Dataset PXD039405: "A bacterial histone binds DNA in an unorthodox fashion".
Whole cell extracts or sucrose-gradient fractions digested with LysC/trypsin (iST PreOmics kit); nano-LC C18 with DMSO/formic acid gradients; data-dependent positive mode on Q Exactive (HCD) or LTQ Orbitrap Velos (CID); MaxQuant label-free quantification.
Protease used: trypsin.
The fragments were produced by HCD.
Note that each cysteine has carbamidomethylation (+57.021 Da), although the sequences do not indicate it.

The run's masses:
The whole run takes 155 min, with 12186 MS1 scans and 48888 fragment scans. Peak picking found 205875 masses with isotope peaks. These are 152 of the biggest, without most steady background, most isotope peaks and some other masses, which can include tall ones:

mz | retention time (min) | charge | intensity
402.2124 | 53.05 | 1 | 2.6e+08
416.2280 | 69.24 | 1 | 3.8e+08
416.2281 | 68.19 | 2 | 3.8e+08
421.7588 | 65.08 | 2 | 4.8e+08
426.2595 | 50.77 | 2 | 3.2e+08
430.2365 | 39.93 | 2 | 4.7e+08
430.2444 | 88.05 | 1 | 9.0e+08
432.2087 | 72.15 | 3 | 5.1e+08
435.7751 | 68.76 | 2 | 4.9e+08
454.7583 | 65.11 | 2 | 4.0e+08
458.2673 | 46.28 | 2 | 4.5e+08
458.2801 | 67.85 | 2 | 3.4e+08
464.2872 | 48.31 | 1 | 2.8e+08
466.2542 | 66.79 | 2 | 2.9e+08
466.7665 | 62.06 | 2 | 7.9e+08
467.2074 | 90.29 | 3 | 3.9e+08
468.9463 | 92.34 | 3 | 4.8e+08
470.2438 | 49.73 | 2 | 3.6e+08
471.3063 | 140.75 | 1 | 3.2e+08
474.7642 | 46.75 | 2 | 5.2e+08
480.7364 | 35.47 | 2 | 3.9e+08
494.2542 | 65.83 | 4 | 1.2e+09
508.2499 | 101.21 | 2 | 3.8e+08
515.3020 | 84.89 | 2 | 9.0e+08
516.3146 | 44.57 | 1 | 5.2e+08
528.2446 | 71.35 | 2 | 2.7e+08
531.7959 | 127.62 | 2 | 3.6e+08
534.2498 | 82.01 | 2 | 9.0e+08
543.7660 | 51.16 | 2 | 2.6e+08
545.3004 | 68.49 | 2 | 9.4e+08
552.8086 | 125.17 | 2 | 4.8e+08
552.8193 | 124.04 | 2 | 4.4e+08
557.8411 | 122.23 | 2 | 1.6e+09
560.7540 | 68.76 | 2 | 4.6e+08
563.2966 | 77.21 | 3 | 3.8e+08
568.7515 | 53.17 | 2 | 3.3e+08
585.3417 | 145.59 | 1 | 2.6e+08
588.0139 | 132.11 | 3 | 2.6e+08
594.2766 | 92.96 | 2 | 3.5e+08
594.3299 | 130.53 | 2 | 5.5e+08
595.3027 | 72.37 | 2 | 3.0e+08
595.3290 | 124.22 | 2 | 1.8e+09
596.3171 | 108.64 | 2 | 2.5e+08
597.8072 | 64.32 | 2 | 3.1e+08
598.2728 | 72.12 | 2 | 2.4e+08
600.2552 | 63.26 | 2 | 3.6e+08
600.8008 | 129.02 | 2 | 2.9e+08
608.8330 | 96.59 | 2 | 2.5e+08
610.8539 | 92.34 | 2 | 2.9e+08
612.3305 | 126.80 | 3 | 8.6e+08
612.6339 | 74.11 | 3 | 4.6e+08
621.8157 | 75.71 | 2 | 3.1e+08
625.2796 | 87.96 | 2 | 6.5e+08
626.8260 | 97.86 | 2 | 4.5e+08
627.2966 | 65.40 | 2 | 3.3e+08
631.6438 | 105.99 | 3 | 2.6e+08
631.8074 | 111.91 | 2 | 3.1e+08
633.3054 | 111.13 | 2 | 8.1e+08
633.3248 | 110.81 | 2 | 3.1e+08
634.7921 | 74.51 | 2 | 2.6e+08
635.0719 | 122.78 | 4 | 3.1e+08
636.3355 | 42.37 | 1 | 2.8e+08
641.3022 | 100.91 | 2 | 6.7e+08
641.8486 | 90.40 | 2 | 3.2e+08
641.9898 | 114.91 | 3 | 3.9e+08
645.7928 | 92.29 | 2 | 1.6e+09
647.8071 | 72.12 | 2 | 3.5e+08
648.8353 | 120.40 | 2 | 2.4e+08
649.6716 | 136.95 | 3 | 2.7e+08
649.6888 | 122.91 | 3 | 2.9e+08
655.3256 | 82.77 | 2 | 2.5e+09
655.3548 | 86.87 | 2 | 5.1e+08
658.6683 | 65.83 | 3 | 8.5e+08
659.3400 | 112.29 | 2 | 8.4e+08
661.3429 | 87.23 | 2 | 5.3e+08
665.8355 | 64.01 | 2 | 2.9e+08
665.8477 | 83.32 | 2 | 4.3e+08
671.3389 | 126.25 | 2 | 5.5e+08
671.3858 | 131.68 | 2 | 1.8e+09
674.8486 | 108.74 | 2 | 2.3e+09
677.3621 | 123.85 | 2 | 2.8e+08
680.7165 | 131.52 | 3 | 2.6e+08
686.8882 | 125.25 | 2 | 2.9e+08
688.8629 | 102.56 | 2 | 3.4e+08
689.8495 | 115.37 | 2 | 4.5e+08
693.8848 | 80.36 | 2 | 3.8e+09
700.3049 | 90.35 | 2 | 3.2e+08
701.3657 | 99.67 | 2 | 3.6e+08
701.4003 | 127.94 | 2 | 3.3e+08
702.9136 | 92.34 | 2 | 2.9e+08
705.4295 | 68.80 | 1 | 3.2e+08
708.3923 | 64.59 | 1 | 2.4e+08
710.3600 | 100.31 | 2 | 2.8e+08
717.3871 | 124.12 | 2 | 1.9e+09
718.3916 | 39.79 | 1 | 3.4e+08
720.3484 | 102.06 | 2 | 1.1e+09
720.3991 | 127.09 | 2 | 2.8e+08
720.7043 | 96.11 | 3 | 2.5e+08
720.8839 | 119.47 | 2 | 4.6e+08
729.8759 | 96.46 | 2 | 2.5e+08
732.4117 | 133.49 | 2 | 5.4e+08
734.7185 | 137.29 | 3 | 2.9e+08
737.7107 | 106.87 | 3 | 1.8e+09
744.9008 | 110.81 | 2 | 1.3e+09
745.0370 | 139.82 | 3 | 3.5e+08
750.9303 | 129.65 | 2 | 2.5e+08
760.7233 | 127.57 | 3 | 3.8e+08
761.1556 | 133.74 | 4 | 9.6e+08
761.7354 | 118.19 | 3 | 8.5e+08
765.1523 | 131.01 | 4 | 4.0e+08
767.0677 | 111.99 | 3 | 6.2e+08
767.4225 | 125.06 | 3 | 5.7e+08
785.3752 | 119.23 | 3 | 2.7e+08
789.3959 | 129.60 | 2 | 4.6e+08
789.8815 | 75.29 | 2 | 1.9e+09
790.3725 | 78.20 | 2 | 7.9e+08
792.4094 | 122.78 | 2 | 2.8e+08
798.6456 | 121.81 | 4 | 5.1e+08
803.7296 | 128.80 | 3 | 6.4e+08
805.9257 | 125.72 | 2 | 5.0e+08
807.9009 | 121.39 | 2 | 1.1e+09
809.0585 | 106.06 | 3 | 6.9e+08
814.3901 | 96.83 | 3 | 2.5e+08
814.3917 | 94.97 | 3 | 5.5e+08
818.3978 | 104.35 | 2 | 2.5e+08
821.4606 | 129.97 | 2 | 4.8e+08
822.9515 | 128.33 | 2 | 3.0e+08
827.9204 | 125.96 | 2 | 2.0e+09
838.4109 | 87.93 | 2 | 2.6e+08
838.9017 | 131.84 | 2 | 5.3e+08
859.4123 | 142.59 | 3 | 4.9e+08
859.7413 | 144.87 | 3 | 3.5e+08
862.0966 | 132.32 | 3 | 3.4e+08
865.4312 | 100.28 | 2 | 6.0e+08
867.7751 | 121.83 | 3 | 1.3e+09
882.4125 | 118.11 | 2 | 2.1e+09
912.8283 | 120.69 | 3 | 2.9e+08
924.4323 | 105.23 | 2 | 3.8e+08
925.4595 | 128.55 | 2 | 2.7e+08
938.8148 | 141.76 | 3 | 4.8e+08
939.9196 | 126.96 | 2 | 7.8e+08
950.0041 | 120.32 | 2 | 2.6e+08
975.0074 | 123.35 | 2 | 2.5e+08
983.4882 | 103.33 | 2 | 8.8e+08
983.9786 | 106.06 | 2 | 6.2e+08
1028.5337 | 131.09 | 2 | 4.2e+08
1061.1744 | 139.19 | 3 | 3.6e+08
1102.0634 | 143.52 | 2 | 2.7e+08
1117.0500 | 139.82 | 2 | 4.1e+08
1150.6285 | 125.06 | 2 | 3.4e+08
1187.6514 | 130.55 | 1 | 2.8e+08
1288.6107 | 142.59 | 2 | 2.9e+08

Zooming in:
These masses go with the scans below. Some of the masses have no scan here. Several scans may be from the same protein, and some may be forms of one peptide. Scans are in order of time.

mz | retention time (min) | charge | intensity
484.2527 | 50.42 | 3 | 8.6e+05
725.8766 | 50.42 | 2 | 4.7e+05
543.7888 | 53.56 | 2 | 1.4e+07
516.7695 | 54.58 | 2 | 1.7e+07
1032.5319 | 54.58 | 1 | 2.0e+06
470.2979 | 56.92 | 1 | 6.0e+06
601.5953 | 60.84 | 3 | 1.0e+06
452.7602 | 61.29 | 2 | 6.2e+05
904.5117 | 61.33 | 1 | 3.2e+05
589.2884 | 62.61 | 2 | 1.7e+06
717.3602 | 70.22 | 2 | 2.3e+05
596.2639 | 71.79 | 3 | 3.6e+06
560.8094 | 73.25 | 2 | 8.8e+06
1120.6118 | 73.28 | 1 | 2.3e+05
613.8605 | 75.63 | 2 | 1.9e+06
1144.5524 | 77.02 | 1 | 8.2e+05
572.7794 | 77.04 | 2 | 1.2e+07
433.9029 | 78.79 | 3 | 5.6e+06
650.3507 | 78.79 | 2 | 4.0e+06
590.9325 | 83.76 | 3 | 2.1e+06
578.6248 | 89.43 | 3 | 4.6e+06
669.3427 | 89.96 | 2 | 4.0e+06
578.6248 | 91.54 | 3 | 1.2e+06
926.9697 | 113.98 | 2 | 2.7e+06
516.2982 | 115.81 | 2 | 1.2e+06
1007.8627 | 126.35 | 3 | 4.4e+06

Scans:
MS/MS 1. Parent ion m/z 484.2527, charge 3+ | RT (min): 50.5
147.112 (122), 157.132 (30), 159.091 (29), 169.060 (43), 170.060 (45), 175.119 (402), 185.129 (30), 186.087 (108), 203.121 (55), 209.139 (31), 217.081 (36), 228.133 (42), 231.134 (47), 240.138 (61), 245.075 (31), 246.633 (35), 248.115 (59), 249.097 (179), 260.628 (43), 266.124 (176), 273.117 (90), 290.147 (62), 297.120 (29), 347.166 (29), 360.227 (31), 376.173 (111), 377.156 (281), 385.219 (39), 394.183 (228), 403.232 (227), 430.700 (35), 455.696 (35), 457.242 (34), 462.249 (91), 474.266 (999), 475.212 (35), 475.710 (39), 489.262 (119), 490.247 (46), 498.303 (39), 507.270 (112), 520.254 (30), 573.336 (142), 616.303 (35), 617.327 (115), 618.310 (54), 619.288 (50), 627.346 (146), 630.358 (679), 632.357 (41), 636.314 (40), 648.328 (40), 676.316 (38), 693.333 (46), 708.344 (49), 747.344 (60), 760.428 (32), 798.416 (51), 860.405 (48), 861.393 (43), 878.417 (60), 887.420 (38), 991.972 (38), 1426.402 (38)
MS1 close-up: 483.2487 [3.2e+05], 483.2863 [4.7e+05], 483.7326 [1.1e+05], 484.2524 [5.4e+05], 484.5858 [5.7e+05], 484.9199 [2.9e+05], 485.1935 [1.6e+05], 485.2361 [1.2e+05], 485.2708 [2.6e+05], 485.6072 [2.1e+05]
Candidate: QHQIEGQGVALDR
Assignment confidence: confident
Assignments: 157.132 -> AL-CO internal, 175.119 -> y1+, 185.129 -> AL internal, 186.087 -> GQ internal, 228.133 -> GVA internal, 248.115 -> b2-H2O+, 249.097 -> b2-NH3+, 266.124 -> b2+, 273.117 -> y2-NH3+, 290.147 -> y2+, 347.166 -> b6++, 376.173 -> b3-H2O+, 377.156 -> b3-NH3+, 385.219 -> y3-H2O+, 394.183 -> b3+, 403.232 -> y3+, 430.700 -> b8-H2O++, 457.242 -> y4-NH3+, 474.266 -> y4+, 489.262 -> b4-H2O+, 490.247 -> b4-NH3+, 507.270 -> b4+, 573.336 -> y5+, 618.310 -> b5-H2O+, 619.288 -> b5-NH3+, 630.358 -> y6+, 636.314 -> b5+, 676.316 -> b6-NH3+, 693.333 -> b6+, 798.416 -> y8-NH3+, 860.405 -> b8-H2O+, 861.393 -> b8-NH3+, 878.417 -> b8+

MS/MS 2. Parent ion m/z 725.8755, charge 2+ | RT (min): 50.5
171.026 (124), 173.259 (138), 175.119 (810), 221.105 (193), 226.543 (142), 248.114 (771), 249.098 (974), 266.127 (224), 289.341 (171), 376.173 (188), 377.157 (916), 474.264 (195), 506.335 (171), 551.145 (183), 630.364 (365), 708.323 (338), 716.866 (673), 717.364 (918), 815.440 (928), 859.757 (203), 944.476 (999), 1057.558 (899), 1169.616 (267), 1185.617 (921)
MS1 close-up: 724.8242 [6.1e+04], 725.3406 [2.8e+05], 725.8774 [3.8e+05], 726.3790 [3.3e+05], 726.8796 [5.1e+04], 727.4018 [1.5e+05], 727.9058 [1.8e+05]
Same neutral mass as scan 1, at another charge and at about the same time. Recurring here: that scan's b2+, y1+, y4+ and y6+.
Candidate: QHQIEGQGVALDR
Assignment confidence: confident
Assignments: 175.119 -> y1+, 248.114 -> b2-H2O+, 249.098 -> b2-NH3+, 266.127 -> b2+, 376.173 -> b3-H2O+, 377.157 -> b3-NH3+, 474.264 -> y4+, 630.364 -> y6+, 716.866 -> parent-H2O++, 717.364 -> parent-NH3++, 815.440 -> y8+, 944.476 -> y9+, 1057.558 -> y10+, 1185.617 -> y11+

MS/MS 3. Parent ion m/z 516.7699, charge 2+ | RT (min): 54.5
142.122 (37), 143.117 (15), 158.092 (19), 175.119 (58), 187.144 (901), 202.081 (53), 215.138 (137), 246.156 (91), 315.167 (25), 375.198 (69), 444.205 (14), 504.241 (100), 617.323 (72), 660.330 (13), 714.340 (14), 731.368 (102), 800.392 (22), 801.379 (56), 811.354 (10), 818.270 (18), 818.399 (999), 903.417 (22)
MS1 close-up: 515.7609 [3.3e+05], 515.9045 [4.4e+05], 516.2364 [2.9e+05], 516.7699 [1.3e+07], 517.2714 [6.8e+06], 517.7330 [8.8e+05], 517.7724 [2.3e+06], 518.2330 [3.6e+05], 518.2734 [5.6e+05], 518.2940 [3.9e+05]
Candidate: TISNLEEAR
Assignment confidence: confident
Assignments: 158.092 -> y1-NH3+, 175.119 -> y1+, 187.144 -> a2+, 202.081 -> SN internal, 215.138 -> b2+, 246.156 -> y2+, 315.167 -> ISN internal, 375.198 -> y3+, 444.205 -> SNLE internal, 504.241 -> y4+, 617.323 -> y5+, 714.340 -> y6-NH3+, 731.368 -> y6+, 800.392 -> y7-H2O+, 801.379 -> y7-NH3+, 818.399 -> y7+

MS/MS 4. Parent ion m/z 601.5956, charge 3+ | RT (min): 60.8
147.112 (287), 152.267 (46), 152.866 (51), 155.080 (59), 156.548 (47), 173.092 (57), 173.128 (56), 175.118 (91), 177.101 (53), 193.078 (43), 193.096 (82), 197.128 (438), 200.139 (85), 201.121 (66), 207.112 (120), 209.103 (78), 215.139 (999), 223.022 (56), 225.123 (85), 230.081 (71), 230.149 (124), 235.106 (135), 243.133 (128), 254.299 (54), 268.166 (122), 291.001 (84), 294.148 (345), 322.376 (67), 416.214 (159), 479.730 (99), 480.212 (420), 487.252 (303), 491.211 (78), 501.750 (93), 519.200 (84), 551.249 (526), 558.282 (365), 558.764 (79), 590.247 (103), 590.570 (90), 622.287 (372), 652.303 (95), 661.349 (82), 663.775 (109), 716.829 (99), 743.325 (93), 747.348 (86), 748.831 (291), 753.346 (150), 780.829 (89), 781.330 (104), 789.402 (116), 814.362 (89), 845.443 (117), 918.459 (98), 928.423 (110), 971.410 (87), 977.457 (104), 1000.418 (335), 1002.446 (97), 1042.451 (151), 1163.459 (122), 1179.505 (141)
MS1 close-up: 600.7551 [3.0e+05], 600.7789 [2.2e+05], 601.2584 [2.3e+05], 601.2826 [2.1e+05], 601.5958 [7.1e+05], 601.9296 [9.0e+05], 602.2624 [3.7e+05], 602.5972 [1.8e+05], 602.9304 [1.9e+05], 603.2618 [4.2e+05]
Candidate: ELAYM[+15.9949]HAEGYAAGEM[+15.9949]K
Assignment confidence: confident
Assignments: 147.112 -> y1+, 207.112 -> AY-CO internal, 209.103 -> HA internal, 215.139 -> a2+, 225.123 -> b2-H2O+, 230.149 -> y2-CH4SO+, 235.106 -> AY internal, 243.133 -> b2+, 294.148 -> y2+, 416.214 -> y4-CH4SO+, 480.212 -> y4+, 487.252 -> y5-CH4SO+, 519.200 -> AYM[+15.9949]H internal, 551.249 -> y5+, 622.287 -> y6+, 663.775 -> y12++, 743.325 -> b6-H2O+, 748.831 -> y14-CH4SO++, 780.829 -> y14++, 781.330 -> y14++ isotope, 814.362 -> b7-H2O+, 971.410 -> y9+, 1000.418 -> b9-H2O+, 1042.451 -> y10+, 1179.505 -> y11+

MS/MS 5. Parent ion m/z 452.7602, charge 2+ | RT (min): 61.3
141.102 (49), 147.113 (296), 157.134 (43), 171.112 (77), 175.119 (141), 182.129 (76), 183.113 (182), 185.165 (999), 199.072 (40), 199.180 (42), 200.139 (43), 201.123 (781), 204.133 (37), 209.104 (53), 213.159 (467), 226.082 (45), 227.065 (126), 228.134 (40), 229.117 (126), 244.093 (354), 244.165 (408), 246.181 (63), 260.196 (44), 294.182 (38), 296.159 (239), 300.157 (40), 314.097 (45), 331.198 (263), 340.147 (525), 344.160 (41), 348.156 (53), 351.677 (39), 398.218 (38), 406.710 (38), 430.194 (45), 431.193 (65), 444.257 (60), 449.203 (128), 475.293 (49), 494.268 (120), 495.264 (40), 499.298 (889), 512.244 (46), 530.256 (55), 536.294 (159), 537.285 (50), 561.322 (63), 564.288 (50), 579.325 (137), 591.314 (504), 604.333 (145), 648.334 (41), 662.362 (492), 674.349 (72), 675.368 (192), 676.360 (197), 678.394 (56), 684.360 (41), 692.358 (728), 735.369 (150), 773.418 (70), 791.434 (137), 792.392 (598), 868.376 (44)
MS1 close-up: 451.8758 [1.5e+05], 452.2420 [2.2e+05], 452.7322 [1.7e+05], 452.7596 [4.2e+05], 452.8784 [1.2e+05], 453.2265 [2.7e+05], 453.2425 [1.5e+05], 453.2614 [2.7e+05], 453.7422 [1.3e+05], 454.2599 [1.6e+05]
Candidate: LVTPYSPK
Assignment confidence: confident
Assignments: 147.113 -> y1+, 185.165 -> a2+, 213.159 -> b2+, 244.165 -> y2+, 296.159 -> y5++, 331.198 -> y3+, 348.156 -> PYS internal, 449.203 -> TPYS internal, 591.314 -> y5+, 674.349 -> y6-H2O+, 692.358 -> y6+, 773.418 -> y7-H2O+, 791.434 -> y7+
Probably co-isolated: LGMENTLK/2 at m/z 453.24, with 171.112 -> b2+, 260.196 -> y2+, 431.193 -> b4+, 604.333 -> y5+, 735.369 -> y6+, 792.392 -> y7+

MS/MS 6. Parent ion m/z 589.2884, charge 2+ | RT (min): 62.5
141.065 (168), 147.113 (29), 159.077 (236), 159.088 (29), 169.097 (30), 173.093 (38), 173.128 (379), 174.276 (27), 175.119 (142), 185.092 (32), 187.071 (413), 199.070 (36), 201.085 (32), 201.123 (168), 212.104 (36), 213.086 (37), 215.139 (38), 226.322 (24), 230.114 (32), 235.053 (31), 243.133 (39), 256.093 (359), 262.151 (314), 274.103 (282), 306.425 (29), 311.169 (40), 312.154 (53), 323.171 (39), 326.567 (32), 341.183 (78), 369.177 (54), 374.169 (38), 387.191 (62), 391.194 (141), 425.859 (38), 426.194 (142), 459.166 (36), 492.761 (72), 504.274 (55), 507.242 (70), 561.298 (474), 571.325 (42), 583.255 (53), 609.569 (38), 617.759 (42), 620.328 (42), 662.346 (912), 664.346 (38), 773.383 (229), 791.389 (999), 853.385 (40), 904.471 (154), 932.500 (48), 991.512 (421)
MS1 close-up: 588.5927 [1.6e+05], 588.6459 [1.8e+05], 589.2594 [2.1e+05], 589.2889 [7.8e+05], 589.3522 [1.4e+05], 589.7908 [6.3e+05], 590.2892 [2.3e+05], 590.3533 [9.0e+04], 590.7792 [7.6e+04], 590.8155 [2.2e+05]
Candidate: GESLETGIESR
Assignment confidence: confident
Assignments: 159.077 -> a2+, 173.128 -> SL-CO internal, 175.119 -> y1+, 187.071 -> b2+, 201.123 -> SL internal, 215.139 -> LE-CO internal, 243.133 -> LE internal, 256.093 -> b3-H2O+, 262.151 -> y2+, 274.103 -> b3+, 369.177 -> b4-H2O+, 374.169 -> y3-NH3+, 387.191 -> b4+, 391.194 -> y3+, 504.274 -> y4+, 561.298 -> y5+, 662.346 -> y6+, 773.383 -> y7-H2O+, 791.389 -> y7+, 904.471 -> y8+, 991.512 -> y9+

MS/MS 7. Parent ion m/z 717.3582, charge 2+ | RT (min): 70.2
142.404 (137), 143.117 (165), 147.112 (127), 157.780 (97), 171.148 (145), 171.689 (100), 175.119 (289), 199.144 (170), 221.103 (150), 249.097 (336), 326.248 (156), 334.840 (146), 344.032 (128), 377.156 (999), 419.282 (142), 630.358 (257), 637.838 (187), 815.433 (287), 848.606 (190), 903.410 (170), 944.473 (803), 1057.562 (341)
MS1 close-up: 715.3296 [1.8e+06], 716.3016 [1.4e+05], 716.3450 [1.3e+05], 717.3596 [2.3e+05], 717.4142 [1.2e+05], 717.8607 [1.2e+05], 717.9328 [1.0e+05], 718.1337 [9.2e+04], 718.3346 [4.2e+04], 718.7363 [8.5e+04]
Against scan 1, this peptide measures about 17.03 Da lighter. Shared peaks include that scan's y1+ and y6+. Shifted by that mass: scan 1's b2+ to 249.097, b3+ to 377.156.
Candidate: [-17.0265]-QHQIEGQGVALDR
Assignment confidence: confident
Assignments: 175.119 -> y1+, 221.103 -> a2+, 249.097 -> b2+, 377.156 -> b3+, 630.358 -> y6+, 815.433 -> y8+, 944.473 -> y9+, 1057.562 -> y10+

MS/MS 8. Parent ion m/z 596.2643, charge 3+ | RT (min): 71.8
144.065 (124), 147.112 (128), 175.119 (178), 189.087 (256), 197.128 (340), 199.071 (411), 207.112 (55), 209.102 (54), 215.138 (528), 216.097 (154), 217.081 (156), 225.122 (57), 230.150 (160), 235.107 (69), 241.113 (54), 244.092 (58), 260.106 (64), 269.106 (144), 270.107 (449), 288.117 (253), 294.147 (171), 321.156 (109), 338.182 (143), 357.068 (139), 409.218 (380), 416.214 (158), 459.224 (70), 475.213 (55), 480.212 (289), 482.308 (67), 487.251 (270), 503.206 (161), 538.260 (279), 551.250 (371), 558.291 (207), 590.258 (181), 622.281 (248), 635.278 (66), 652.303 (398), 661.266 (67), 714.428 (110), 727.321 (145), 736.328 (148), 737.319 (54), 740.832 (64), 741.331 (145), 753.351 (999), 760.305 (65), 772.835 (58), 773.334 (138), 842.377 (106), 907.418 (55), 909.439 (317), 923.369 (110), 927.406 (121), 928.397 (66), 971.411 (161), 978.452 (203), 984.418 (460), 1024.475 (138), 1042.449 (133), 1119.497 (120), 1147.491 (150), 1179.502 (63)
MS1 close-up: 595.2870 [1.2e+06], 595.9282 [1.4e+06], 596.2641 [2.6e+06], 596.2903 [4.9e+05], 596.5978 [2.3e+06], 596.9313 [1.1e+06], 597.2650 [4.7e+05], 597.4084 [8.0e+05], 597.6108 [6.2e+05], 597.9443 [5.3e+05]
Compared with scan 4, the neutral mass is about 15.99 Da lighter. The peaks in common include scan 4's y1+, y2+, y4+, y5+, y6+, y9+, y10+ and y11+. Moved by the same mass, divided by the ion's charge: scan 4's y14++ to 772.835.
Candidate: ELAYMHAEGYAAGEM[+15.9949]K
Assignment confidence: confident
Assignments: 147.112 -> y1+, 215.138 -> a2+, 225.122 -> b2-H2O+, 230.150 -> y2-CH4SO+, 294.147 -> y2+, 416.214 -> y4-CH4SO+, 459.224 -> b4-H2O+, 480.212 -> y4+, 487.251 -> y5-CH4SO+, 503.206 -> AYMH internal, 551.250 -> y5+, 558.291 -> y6-CH4SO+, 590.258 -> y11++, 622.281 -> y6+, 727.321 -> b6-H2O+, 737.319 -> y13++, 740.832 -> y14-CH4SO++, 772.835 -> y14++, 842.377 -> y8+, 907.418 -> y9-CH4SO+, 927.406 -> b8-H2O+, 971.411 -> y9+, 978.452 -> y10-CH4SO+, 984.418 -> b9-H2O+, 1042.449 -> y10+, 1147.491 -> b10-H2O+, 1179.502 -> y11+
Probably co-isolated: DTAMQNTDGVTNEAYR/3 at m/z 595.93, with 175.119 -> y1+, 217.081 -> b2+, 288.117 -> b3+, 338.182 -> y2+, 409.218 -> y3+, 538.260 -> y4+, 652.303 -> y5+, 753.351 -> y6+, 909.439 -> y8+

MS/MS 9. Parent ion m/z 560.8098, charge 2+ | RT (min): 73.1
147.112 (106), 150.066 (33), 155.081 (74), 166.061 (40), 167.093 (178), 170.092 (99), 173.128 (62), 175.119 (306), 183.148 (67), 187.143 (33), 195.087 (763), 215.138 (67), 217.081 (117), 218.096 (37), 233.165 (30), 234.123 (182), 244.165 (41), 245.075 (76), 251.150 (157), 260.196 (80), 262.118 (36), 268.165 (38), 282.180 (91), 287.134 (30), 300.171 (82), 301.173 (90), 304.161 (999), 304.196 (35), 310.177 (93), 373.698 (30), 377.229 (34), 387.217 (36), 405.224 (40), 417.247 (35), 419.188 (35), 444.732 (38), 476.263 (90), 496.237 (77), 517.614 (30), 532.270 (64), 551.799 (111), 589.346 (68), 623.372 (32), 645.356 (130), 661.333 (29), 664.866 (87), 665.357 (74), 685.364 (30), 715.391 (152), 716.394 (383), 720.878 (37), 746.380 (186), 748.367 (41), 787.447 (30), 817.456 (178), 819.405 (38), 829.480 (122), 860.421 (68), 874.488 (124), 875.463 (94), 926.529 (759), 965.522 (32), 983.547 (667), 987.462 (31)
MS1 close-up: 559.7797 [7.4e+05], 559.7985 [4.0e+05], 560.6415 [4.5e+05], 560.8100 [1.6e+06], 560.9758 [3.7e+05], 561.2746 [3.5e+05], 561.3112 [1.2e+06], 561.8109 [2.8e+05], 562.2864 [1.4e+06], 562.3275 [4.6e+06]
Candidate: HGPLALIDER
Assignment confidence: confident
Assignments: 155.081 -> GP internal, 167.093 -> a2+, 175.119 -> y1+, 195.087 -> b2+, 217.081 -> DE-CO internal, 245.075 -> DE internal, 268.165 -> GPL internal, 282.180 -> PLA internal, 287.134 -> y2-NH3+, 304.161 -> y2+, 377.229 -> a4+, 387.217 -> b4-H2O+, 405.224 -> b4+, 419.188 -> y3+, 476.263 -> b5+, 532.270 -> y4+, 551.799 -> parent-H2O++, 589.346 -> b6+, 623.372 -> PLALID internal, 645.356 -> y5+, 716.394 -> y6+, 817.456 -> b8+, 829.480 -> y7+, 926.529 -> y8+, 983.547 -> y9+

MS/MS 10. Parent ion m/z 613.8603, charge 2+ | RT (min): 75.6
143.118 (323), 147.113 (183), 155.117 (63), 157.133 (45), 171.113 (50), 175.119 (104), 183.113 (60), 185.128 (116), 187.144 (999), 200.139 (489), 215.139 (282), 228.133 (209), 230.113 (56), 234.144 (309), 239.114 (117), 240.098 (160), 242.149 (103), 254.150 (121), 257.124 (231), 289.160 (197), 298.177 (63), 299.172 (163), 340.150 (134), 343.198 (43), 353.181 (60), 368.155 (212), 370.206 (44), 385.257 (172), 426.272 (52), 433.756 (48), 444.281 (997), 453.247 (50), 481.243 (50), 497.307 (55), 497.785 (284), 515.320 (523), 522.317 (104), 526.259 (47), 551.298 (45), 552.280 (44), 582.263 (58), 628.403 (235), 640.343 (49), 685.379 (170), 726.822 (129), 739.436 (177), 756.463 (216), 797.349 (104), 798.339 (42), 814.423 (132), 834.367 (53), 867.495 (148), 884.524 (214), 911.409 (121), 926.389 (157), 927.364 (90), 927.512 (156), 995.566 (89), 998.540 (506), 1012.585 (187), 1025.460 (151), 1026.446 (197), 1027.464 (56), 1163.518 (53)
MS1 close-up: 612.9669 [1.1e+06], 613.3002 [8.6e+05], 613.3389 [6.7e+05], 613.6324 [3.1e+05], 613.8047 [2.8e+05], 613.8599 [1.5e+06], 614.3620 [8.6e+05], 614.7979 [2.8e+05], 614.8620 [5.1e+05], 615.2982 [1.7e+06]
Candidate: TLQQQIAPLSK
Assignment confidence: confident
Assignments: 147.113 -> y1+, 157.133 -> IA-CO internal, 185.128 -> IA internal, 187.144 -> a2+, 215.139 -> b2+, 234.144 -> y2+, 242.149 -> LQ internal, 257.124 -> QQ internal, 298.177 -> PLS internal, 343.198 -> b3+, 370.206 -> LQQ internal, 426.272 -> y4-H2O+, 433.756 -> y8-H2O++, 444.281 -> y4+, 453.247 -> b4-H2O+, 497.307 -> y5-H2O+, 497.785 -> y9-H2O++, 515.320 -> y5+, 628.403 -> y6+, 739.436 -> y7-NH3+, 756.463 -> y7+, 867.495 -> y8-NH3+, 884.524 -> y8+, 1012.585 -> y9+
Probably co-isolated: NIALEYHPLR/2 at m/z 613.34, with 175.119 -> y1+, 228.133 -> b2+, 299.172 -> b3+, 385.257 -> y3+, 522.317 -> y4+, 685.379 -> y5+, 814.423 -> y6+, 998.540 -> y8+

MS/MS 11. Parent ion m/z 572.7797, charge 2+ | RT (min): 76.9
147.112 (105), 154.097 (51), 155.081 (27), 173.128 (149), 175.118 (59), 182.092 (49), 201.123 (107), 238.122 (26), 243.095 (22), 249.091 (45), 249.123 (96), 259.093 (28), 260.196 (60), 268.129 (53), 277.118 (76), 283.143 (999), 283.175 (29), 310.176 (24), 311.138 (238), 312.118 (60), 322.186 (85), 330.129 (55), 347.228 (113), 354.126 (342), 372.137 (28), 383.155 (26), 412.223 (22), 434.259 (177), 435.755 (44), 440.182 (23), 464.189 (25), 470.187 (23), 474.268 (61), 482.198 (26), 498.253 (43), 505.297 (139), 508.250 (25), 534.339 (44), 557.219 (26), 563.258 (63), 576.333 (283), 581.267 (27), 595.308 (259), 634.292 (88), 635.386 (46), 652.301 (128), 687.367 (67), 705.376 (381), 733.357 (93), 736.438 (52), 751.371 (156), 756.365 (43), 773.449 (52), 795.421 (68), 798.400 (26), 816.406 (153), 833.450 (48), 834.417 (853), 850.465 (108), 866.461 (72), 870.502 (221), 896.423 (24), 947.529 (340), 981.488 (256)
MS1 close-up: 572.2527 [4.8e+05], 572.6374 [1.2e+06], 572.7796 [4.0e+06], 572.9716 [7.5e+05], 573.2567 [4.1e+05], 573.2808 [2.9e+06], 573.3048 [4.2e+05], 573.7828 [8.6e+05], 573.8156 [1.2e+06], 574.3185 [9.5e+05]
Candidate: YFEEAASSLK
Assignment confidence: confident
Assignments: 147.112 -> y1+, 173.128 -> SL-CO internal, 201.123 -> SL internal, 249.123 -> FE-CO internal, 259.093 -> EE internal, 260.196 -> y2+, 277.118 -> FE internal, 283.143 -> a2+, 311.138 -> b2+, 312.118 -> EEA-H2O internal, 330.129 -> EEA internal, 347.228 -> y3+, 434.259 -> y4+, 440.182 -> b3+, 505.297 -> y5+, 576.333 -> y6+, 687.367 -> y7-H2O+, 705.376 -> y7+, 816.406 -> y8-H2O+, 834.417 -> y8+, 981.488 -> y9+

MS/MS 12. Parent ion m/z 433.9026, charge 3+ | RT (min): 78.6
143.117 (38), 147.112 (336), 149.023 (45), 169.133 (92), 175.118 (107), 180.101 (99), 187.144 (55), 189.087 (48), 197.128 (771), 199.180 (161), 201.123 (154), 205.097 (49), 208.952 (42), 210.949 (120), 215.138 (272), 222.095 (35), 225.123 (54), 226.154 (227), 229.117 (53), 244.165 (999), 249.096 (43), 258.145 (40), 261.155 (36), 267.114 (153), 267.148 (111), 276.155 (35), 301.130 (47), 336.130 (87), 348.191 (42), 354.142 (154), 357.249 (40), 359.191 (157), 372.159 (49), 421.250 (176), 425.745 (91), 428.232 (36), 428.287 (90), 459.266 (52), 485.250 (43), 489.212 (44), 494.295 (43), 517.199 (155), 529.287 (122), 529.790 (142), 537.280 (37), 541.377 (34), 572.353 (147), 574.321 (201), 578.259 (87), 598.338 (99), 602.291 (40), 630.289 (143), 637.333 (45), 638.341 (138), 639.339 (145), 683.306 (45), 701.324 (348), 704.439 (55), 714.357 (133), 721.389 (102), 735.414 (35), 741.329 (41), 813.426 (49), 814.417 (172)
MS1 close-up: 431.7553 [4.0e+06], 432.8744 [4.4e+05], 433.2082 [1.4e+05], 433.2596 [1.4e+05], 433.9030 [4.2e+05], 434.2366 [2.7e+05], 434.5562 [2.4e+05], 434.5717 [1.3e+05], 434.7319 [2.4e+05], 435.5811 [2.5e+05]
Candidate: EISEHYLAIPK
Assignment confidence: confident
Assignments: 147.112 -> y1+, 215.138 -> a2+, 225.123 -> b2-H2O+, 226.154 -> y2-H2O+, 244.165 -> y2+, 336.130 -> SEH-H2O internal, 348.191 -> YLA internal, 354.142 -> SEH internal, 357.249 -> y3+, 421.250 -> y7++, 428.287 -> y4+, 485.250 -> HYLA internal, 517.199 -> SEHY internal, 529.287 -> y9++, 529.790 -> y9++ isotope, 578.259 -> b5-H2O+, 704.439 -> y6+

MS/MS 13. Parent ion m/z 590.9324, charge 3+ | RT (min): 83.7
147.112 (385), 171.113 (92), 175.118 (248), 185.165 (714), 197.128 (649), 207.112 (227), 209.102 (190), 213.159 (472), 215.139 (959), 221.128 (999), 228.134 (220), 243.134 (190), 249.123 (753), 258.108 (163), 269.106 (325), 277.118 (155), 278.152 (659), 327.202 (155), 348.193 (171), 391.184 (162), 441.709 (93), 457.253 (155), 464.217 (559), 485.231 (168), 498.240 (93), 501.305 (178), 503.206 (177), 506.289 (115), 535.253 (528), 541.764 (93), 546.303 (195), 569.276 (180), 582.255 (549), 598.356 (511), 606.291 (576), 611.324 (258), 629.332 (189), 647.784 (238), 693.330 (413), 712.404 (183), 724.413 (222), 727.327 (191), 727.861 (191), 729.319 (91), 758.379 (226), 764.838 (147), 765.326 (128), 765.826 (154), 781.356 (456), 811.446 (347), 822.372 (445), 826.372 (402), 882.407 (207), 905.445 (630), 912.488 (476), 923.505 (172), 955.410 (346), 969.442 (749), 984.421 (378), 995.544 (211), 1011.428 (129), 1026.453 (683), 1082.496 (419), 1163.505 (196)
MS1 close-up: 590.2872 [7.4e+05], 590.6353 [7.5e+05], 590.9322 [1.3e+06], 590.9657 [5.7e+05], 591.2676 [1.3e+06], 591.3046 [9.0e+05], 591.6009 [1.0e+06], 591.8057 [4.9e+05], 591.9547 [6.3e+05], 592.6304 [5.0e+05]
Compared with scan 8, this peptide measures about 16.00 Da lighter. Shared peaks include scan 8's y1+. Shifted by that mass: that scan's y2+ to 278.152, y4+ to 464.217, y5+ to 535.253, y6+ to 606.291, y8+ to 826.372.
Candidate: ELAYMHAEGYAAGEMK
Assignment confidence: confident
Assignments: 147.112 -> y1+, 215.139 -> a2+, 243.134 -> b2+, 258.108 -> AEG internal, 278.152 -> y2+, 348.193 -> LAY internal, 464.217 -> y4+, 503.206 -> AYMH internal, 535.253 -> y5+, 582.255 -> y11++, 606.291 -> y6+, 647.784 -> y12++, 727.327 -> b6-H2O+, 729.319 -> y13++, 764.838 -> y14++, 826.372 -> y8+, 955.410 -> y9+, 984.421 -> b9-H2O+, 1026.453 -> y10+, 1163.505 -> y11+

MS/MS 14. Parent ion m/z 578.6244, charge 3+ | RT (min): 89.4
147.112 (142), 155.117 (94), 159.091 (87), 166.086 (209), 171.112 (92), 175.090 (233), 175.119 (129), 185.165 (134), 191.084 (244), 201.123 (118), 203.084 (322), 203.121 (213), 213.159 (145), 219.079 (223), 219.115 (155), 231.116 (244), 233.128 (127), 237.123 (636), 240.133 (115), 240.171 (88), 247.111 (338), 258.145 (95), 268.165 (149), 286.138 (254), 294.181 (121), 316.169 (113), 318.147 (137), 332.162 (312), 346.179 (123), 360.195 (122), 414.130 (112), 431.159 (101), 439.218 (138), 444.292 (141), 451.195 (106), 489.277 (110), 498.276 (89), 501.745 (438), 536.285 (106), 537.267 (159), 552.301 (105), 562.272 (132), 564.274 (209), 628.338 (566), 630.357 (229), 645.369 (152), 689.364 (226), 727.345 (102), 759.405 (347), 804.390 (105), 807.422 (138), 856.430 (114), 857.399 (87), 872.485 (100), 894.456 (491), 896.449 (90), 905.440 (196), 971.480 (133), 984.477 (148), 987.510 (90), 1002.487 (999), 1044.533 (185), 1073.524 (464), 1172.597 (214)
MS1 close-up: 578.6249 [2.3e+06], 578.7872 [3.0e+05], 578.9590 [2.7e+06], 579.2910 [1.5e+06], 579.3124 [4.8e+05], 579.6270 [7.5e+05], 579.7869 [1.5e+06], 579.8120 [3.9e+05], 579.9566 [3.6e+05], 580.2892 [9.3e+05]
Candidate: M[+15.9949]AIVMVAPTDHLYEK
Assignment confidence: possible
Runners-up: MAIVM[+15.9949]VAPTDHLYEK - possible
The site of the modification is ambiguous.
Assignments (best match): 147.112 -> y1+, 191.084 -> a2+, 219.079 -> b2+, 258.145 -> y2-H2O+, 268.165 -> b3-CH4SO+, 332.162 -> b3+, 439.218 -> y3+, 451.195 -> PTDH internal, 498.276 -> b5-CH4SO+, 501.745 -> y8++, 537.267 -> y9++, 552.301 -> y4+, 562.272 -> b5+, 564.274 -> PTDHL internal, 689.364 -> y5+, 727.345 -> PTDHLY internal, 804.390 -> y6+, 905.440 -> y7+, 984.477 -> y8-H2O+, 1002.487 -> y8+, 1073.524 -> y9+, 1172.597 -> y10+

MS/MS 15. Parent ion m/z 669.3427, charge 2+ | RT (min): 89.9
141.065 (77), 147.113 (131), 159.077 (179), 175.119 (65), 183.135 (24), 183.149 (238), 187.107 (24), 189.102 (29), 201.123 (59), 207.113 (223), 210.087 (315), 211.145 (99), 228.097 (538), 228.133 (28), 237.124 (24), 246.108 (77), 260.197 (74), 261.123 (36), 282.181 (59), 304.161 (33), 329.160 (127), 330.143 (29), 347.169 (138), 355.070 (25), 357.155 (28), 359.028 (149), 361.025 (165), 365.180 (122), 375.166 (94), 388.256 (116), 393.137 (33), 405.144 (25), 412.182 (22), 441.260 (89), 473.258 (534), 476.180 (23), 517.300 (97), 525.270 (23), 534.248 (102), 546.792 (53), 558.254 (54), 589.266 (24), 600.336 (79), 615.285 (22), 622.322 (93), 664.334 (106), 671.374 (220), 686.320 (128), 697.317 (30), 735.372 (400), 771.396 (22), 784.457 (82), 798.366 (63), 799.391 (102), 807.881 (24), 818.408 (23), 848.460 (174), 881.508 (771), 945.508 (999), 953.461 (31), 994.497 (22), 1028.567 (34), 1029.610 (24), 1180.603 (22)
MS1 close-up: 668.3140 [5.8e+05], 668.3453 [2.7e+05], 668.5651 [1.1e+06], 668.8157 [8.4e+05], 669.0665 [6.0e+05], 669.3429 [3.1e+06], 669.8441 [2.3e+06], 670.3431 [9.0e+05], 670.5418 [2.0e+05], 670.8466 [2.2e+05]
Candidate: GTSFPIAM[+15.9949]EGALK
Assignment confidence: confident
Assignments: 141.065 -> b2-H2O+, 147.113 -> y1+, 159.077 -> b2+, 183.149 -> PI-CO internal, 211.145 -> PI internal, 228.097 -> b3-H2O+, 246.108 -> b3+, 260.197 -> y2+, 282.181 -> PIA internal, 375.166 -> b4-H2O+, 388.256 -> y4+, 405.144 -> AM[+15.9949]EG internal, 441.260 -> y9-CH4SO++, 473.258 -> y9++, 517.300 -> y5+, 546.792 -> y10++, 600.336 -> y6-CH4SO+, 615.285 -> PIAM[+15.9949]EG internal, 664.334 -> y6+, 671.374 -> y7-CH4SO+, 735.372 -> y7+, 784.457 -> y8-CH4SO+, 848.460 -> y8+, 881.508 -> y9-CH4SO+, 945.508 -> y9+

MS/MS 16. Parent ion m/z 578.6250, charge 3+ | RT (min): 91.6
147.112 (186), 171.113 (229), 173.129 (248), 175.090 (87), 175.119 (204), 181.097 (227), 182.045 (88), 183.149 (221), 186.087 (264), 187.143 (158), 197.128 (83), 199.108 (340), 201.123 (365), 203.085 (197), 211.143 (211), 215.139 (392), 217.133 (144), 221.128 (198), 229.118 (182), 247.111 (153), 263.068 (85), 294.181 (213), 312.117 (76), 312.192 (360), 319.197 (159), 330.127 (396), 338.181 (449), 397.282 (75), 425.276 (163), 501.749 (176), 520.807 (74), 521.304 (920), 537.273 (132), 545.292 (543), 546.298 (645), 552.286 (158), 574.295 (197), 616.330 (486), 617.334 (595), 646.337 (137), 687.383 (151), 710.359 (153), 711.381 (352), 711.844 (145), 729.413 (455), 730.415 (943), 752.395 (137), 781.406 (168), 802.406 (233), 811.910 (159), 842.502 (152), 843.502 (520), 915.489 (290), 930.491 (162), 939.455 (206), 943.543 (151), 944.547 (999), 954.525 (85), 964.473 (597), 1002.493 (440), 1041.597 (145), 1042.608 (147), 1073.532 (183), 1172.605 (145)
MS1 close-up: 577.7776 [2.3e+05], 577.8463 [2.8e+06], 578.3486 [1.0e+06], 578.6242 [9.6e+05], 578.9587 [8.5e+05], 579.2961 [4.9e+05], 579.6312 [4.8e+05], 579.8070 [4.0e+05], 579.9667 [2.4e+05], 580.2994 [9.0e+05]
Candidate: MAIVM[+15.9949]VAPTDHLYEK
Assignment confidence: probable
Assignments: 147.112 -> y1+, 175.090 -> a2+, 203.085 -> b2+, 501.749 -> y8++, 537.273 -> y9++, 930.491 -> b9+, 1002.493 -> y8+, 1073.532 -> y9+, 1172.605 -> y10+
Probably co-isolated: IPTILAPEATK/2 at m/z 577.35, with 211.143 -> b2+, 312.192 -> b3+, 319.197 -> y3+, 425.276 -> b4+, 545.292 -> y5+, 616.330 -> y6+, 729.413 -> y7+, 842.502 -> y8+

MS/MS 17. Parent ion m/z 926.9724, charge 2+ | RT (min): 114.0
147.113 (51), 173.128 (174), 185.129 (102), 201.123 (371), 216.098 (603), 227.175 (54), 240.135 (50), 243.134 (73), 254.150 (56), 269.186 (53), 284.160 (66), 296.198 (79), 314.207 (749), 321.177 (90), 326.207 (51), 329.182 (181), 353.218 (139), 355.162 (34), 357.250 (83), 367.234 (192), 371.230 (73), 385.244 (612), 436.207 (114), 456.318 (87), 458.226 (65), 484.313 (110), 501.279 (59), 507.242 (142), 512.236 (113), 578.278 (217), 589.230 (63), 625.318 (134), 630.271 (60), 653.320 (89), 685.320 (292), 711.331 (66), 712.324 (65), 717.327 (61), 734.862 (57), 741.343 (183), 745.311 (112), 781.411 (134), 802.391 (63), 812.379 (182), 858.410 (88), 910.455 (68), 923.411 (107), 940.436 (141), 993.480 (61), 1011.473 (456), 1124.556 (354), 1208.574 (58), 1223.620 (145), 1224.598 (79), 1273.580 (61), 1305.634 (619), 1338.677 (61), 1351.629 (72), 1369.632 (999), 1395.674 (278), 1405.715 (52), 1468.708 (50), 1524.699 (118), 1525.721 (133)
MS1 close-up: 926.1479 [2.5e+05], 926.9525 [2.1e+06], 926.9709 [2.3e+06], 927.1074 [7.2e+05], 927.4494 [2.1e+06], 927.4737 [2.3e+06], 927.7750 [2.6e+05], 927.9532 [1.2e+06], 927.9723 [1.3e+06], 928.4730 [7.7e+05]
Candidate: SLLAVPSQM[+15.9949]EGVLSYDK
Assignment confidence: confident
Assignments: 147.113 -> y1+, 173.128 -> a2+, 185.129 -> LA internal, 201.123 -> b2+, 216.098 -> SQ internal, 227.175 -> LL internal, 284.160 -> VPS internal, 296.198 -> b3-H2O+, 314.207 -> b3+, 357.250 -> a4+, 367.234 -> b4-H2O+, 385.244 -> b4+, 456.318 -> a5+, 484.313 -> b5+, 512.236 -> y4+, 589.230 -> PSQM[+15.9949]E internal, 625.318 -> y5+, 653.320 -> y12-CH4SO++, 685.320 -> y12++, 734.862 -> y13++, 781.411 -> y7+, 910.455 -> y8+, 1208.574 -> y11-CH4SO+, 1305.634 -> y12-CH4SO+, 1351.629 -> y12-H2O+, 1369.632 -> y12+, 1468.708 -> y13+

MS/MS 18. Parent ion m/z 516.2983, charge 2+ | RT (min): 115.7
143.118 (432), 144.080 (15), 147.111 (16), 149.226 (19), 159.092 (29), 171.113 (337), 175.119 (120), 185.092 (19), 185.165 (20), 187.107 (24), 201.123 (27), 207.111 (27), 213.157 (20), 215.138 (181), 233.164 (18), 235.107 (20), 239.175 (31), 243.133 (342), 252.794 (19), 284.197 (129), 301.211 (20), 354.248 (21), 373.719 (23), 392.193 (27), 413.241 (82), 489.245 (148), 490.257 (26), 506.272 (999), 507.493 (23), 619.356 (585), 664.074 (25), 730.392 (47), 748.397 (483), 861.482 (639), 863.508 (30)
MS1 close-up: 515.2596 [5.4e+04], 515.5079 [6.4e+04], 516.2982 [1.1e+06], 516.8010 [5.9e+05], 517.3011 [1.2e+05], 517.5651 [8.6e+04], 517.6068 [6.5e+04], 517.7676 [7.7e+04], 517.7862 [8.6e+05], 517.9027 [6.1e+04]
Candidate: AVLEIPSFR
Assignment confidence: confident
Assignments: 143.118 -> a2+, 171.113 -> b2+, 175.119 -> y1+, 185.092 -> PS internal, 185.165 -> VL-CO internal, 207.111 -> SF-CO internal, 213.157 -> VL internal, 215.138 -> LE-CO internal, 235.107 -> SF internal, 243.133 -> LE internal, 284.197 -> b3+, 392.193 -> y3-NH3+, 413.241 -> b4+, 489.245 -> y4-NH3+, 506.272 -> y4+, 619.356 -> y5+, 730.392 -> y6-H2O+, 748.397 -> y6+, 861.482 -> y7+

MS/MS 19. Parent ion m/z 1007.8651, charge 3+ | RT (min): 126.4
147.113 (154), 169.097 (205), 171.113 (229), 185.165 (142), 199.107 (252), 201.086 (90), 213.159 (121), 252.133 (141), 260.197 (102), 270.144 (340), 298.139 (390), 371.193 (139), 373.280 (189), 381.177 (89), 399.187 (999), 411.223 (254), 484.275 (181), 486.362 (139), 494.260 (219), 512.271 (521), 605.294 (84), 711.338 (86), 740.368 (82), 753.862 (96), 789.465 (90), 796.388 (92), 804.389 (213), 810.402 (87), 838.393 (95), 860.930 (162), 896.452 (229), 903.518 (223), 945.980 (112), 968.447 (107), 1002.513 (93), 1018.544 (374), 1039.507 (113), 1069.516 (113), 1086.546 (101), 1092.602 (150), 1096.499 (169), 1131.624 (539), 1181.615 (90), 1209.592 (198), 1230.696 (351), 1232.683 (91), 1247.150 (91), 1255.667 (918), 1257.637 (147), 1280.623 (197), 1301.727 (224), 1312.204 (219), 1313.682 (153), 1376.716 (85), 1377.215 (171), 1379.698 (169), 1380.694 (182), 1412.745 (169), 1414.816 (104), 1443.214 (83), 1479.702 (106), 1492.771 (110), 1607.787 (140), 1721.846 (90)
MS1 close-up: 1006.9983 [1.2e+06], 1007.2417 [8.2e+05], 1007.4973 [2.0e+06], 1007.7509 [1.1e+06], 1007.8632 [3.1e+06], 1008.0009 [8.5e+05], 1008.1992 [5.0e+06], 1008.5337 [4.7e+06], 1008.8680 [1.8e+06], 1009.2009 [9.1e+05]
Candidate: TPAELPNDLRDQEQLAVLDNSSEILLK
Assignment confidence: confident
Assignments: 147.113 -> y1+, 169.097 -> PA internal, 171.113 -> a2+, 185.165 -> VL-CO internal, 199.107 -> b2+, 201.086 -> AE internal, 213.159 -> VL internal, 252.133 -> b3-H2O+, 260.197 -> y2+, 270.144 -> b3+, 298.139 -> PAE internal, 371.193 -> a4+, 373.280 -> y3+, 381.177 -> b4-H2O+, 399.187 -> b4+, 411.223 -> PAEL internal, 484.275 -> a5+, 486.362 -> y4+, 494.260 -> b5-H2O+, 512.271 -> b5+, 711.338 -> PNDLRD internal, 740.368 -> b13++, 789.465 -> y7+, 804.389 -> b14++, 810.402 -> a8+, 838.393 -> b8+, 860.930 -> b15++, 896.452 -> b16++, 903.518 -> y8+, 945.980 -> b17++, 1002.513 -> b18++, 1018.544 -> y9+, 1092.602 -> y19++, 1131.624 -> y10+, 1230.696 -> y11+, 1247.150 -> y22-NH3++, 1255.667 -> y22++, 1301.727 -> y12+, 1312.204 -> y23++, 1376.716 -> y24++, 1377.215 -> y24++ isotope, 1414.816 -> y13+, 1479.702 -> b13+, 1607.787 -> b14+

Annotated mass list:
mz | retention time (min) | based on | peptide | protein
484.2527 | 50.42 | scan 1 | QHQIEGQGVALDR | ctpA
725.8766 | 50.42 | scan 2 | QHQIEGQGVALDR | ctpA
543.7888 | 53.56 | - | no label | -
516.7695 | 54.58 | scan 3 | TISNLEEAR | glmS
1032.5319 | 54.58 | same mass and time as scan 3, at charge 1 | TISNLEEAR | glmS
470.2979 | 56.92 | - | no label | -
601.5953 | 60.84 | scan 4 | ELAYM[+15.9949]HAEGYAAGEM[+15.9949]K | glmS
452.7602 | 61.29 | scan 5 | LVTPYSPK | ctpA
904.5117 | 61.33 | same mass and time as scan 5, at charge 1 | LVTPYSPK | ctpA
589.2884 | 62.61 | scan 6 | GESLETGIESR | ctpA
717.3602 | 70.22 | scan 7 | [-17.0265]-QHQIEGQGVALDR | ctpA
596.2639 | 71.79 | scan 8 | ELAYMHAEGYAAGEM[+15.9949]K | glmS
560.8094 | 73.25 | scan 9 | HGPLALIDER | glmS
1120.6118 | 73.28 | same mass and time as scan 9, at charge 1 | HGPLALIDER | glmS
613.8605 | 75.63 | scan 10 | TLQQQIAPLSK | ctpA
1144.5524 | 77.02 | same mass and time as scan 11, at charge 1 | YFEEAASSLK | glmS
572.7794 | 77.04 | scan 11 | YFEEAASSLK | glmS
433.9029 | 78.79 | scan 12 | EISEHYLAIPK | glmS
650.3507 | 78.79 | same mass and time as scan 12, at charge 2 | EISEHYLAIPK | glmS
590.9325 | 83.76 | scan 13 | ELAYMHAEGYAAGEMK | glmS
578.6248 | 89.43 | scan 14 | M[+15.9949]AIVMVAPTDHLYEK (site uncertain) | glmS
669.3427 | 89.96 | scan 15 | GTSFPIAM[+15.9949]EGALK | glmS
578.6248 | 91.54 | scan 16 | MAIVM[+15.9949]VAPTDHLYEK | glmS
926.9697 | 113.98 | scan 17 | SLLAVPSQM[+15.9949]EGVLSYDK | glmS
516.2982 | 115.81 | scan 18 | AVLEIPSFR | ctpA
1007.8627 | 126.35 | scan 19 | TPAELPNDLRDQEQLAVLDNSSEILLK | ctpA

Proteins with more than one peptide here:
- Scans 1, 2, 5, 6, 7, 10, 18 and 19: 6 peptides of Carboxy-terminal processing protease (ctpA, Q6MNK9). These scans cover residues 61-68, 101-111, 193-201, 212-222, 264-290 and 367-379 of its 401 residues.
- Scans 3, 4, 8, 9, 11, 12, 13, 14, 15, 16 and 17: 8 peptides of Glutamine--fructose-6-phosphate aminotransferase [isomerizing] (glmS, Q6MHW0). These scans cover residues 456-482, 493-505, 508-557 and 576-586 of its 628 residues.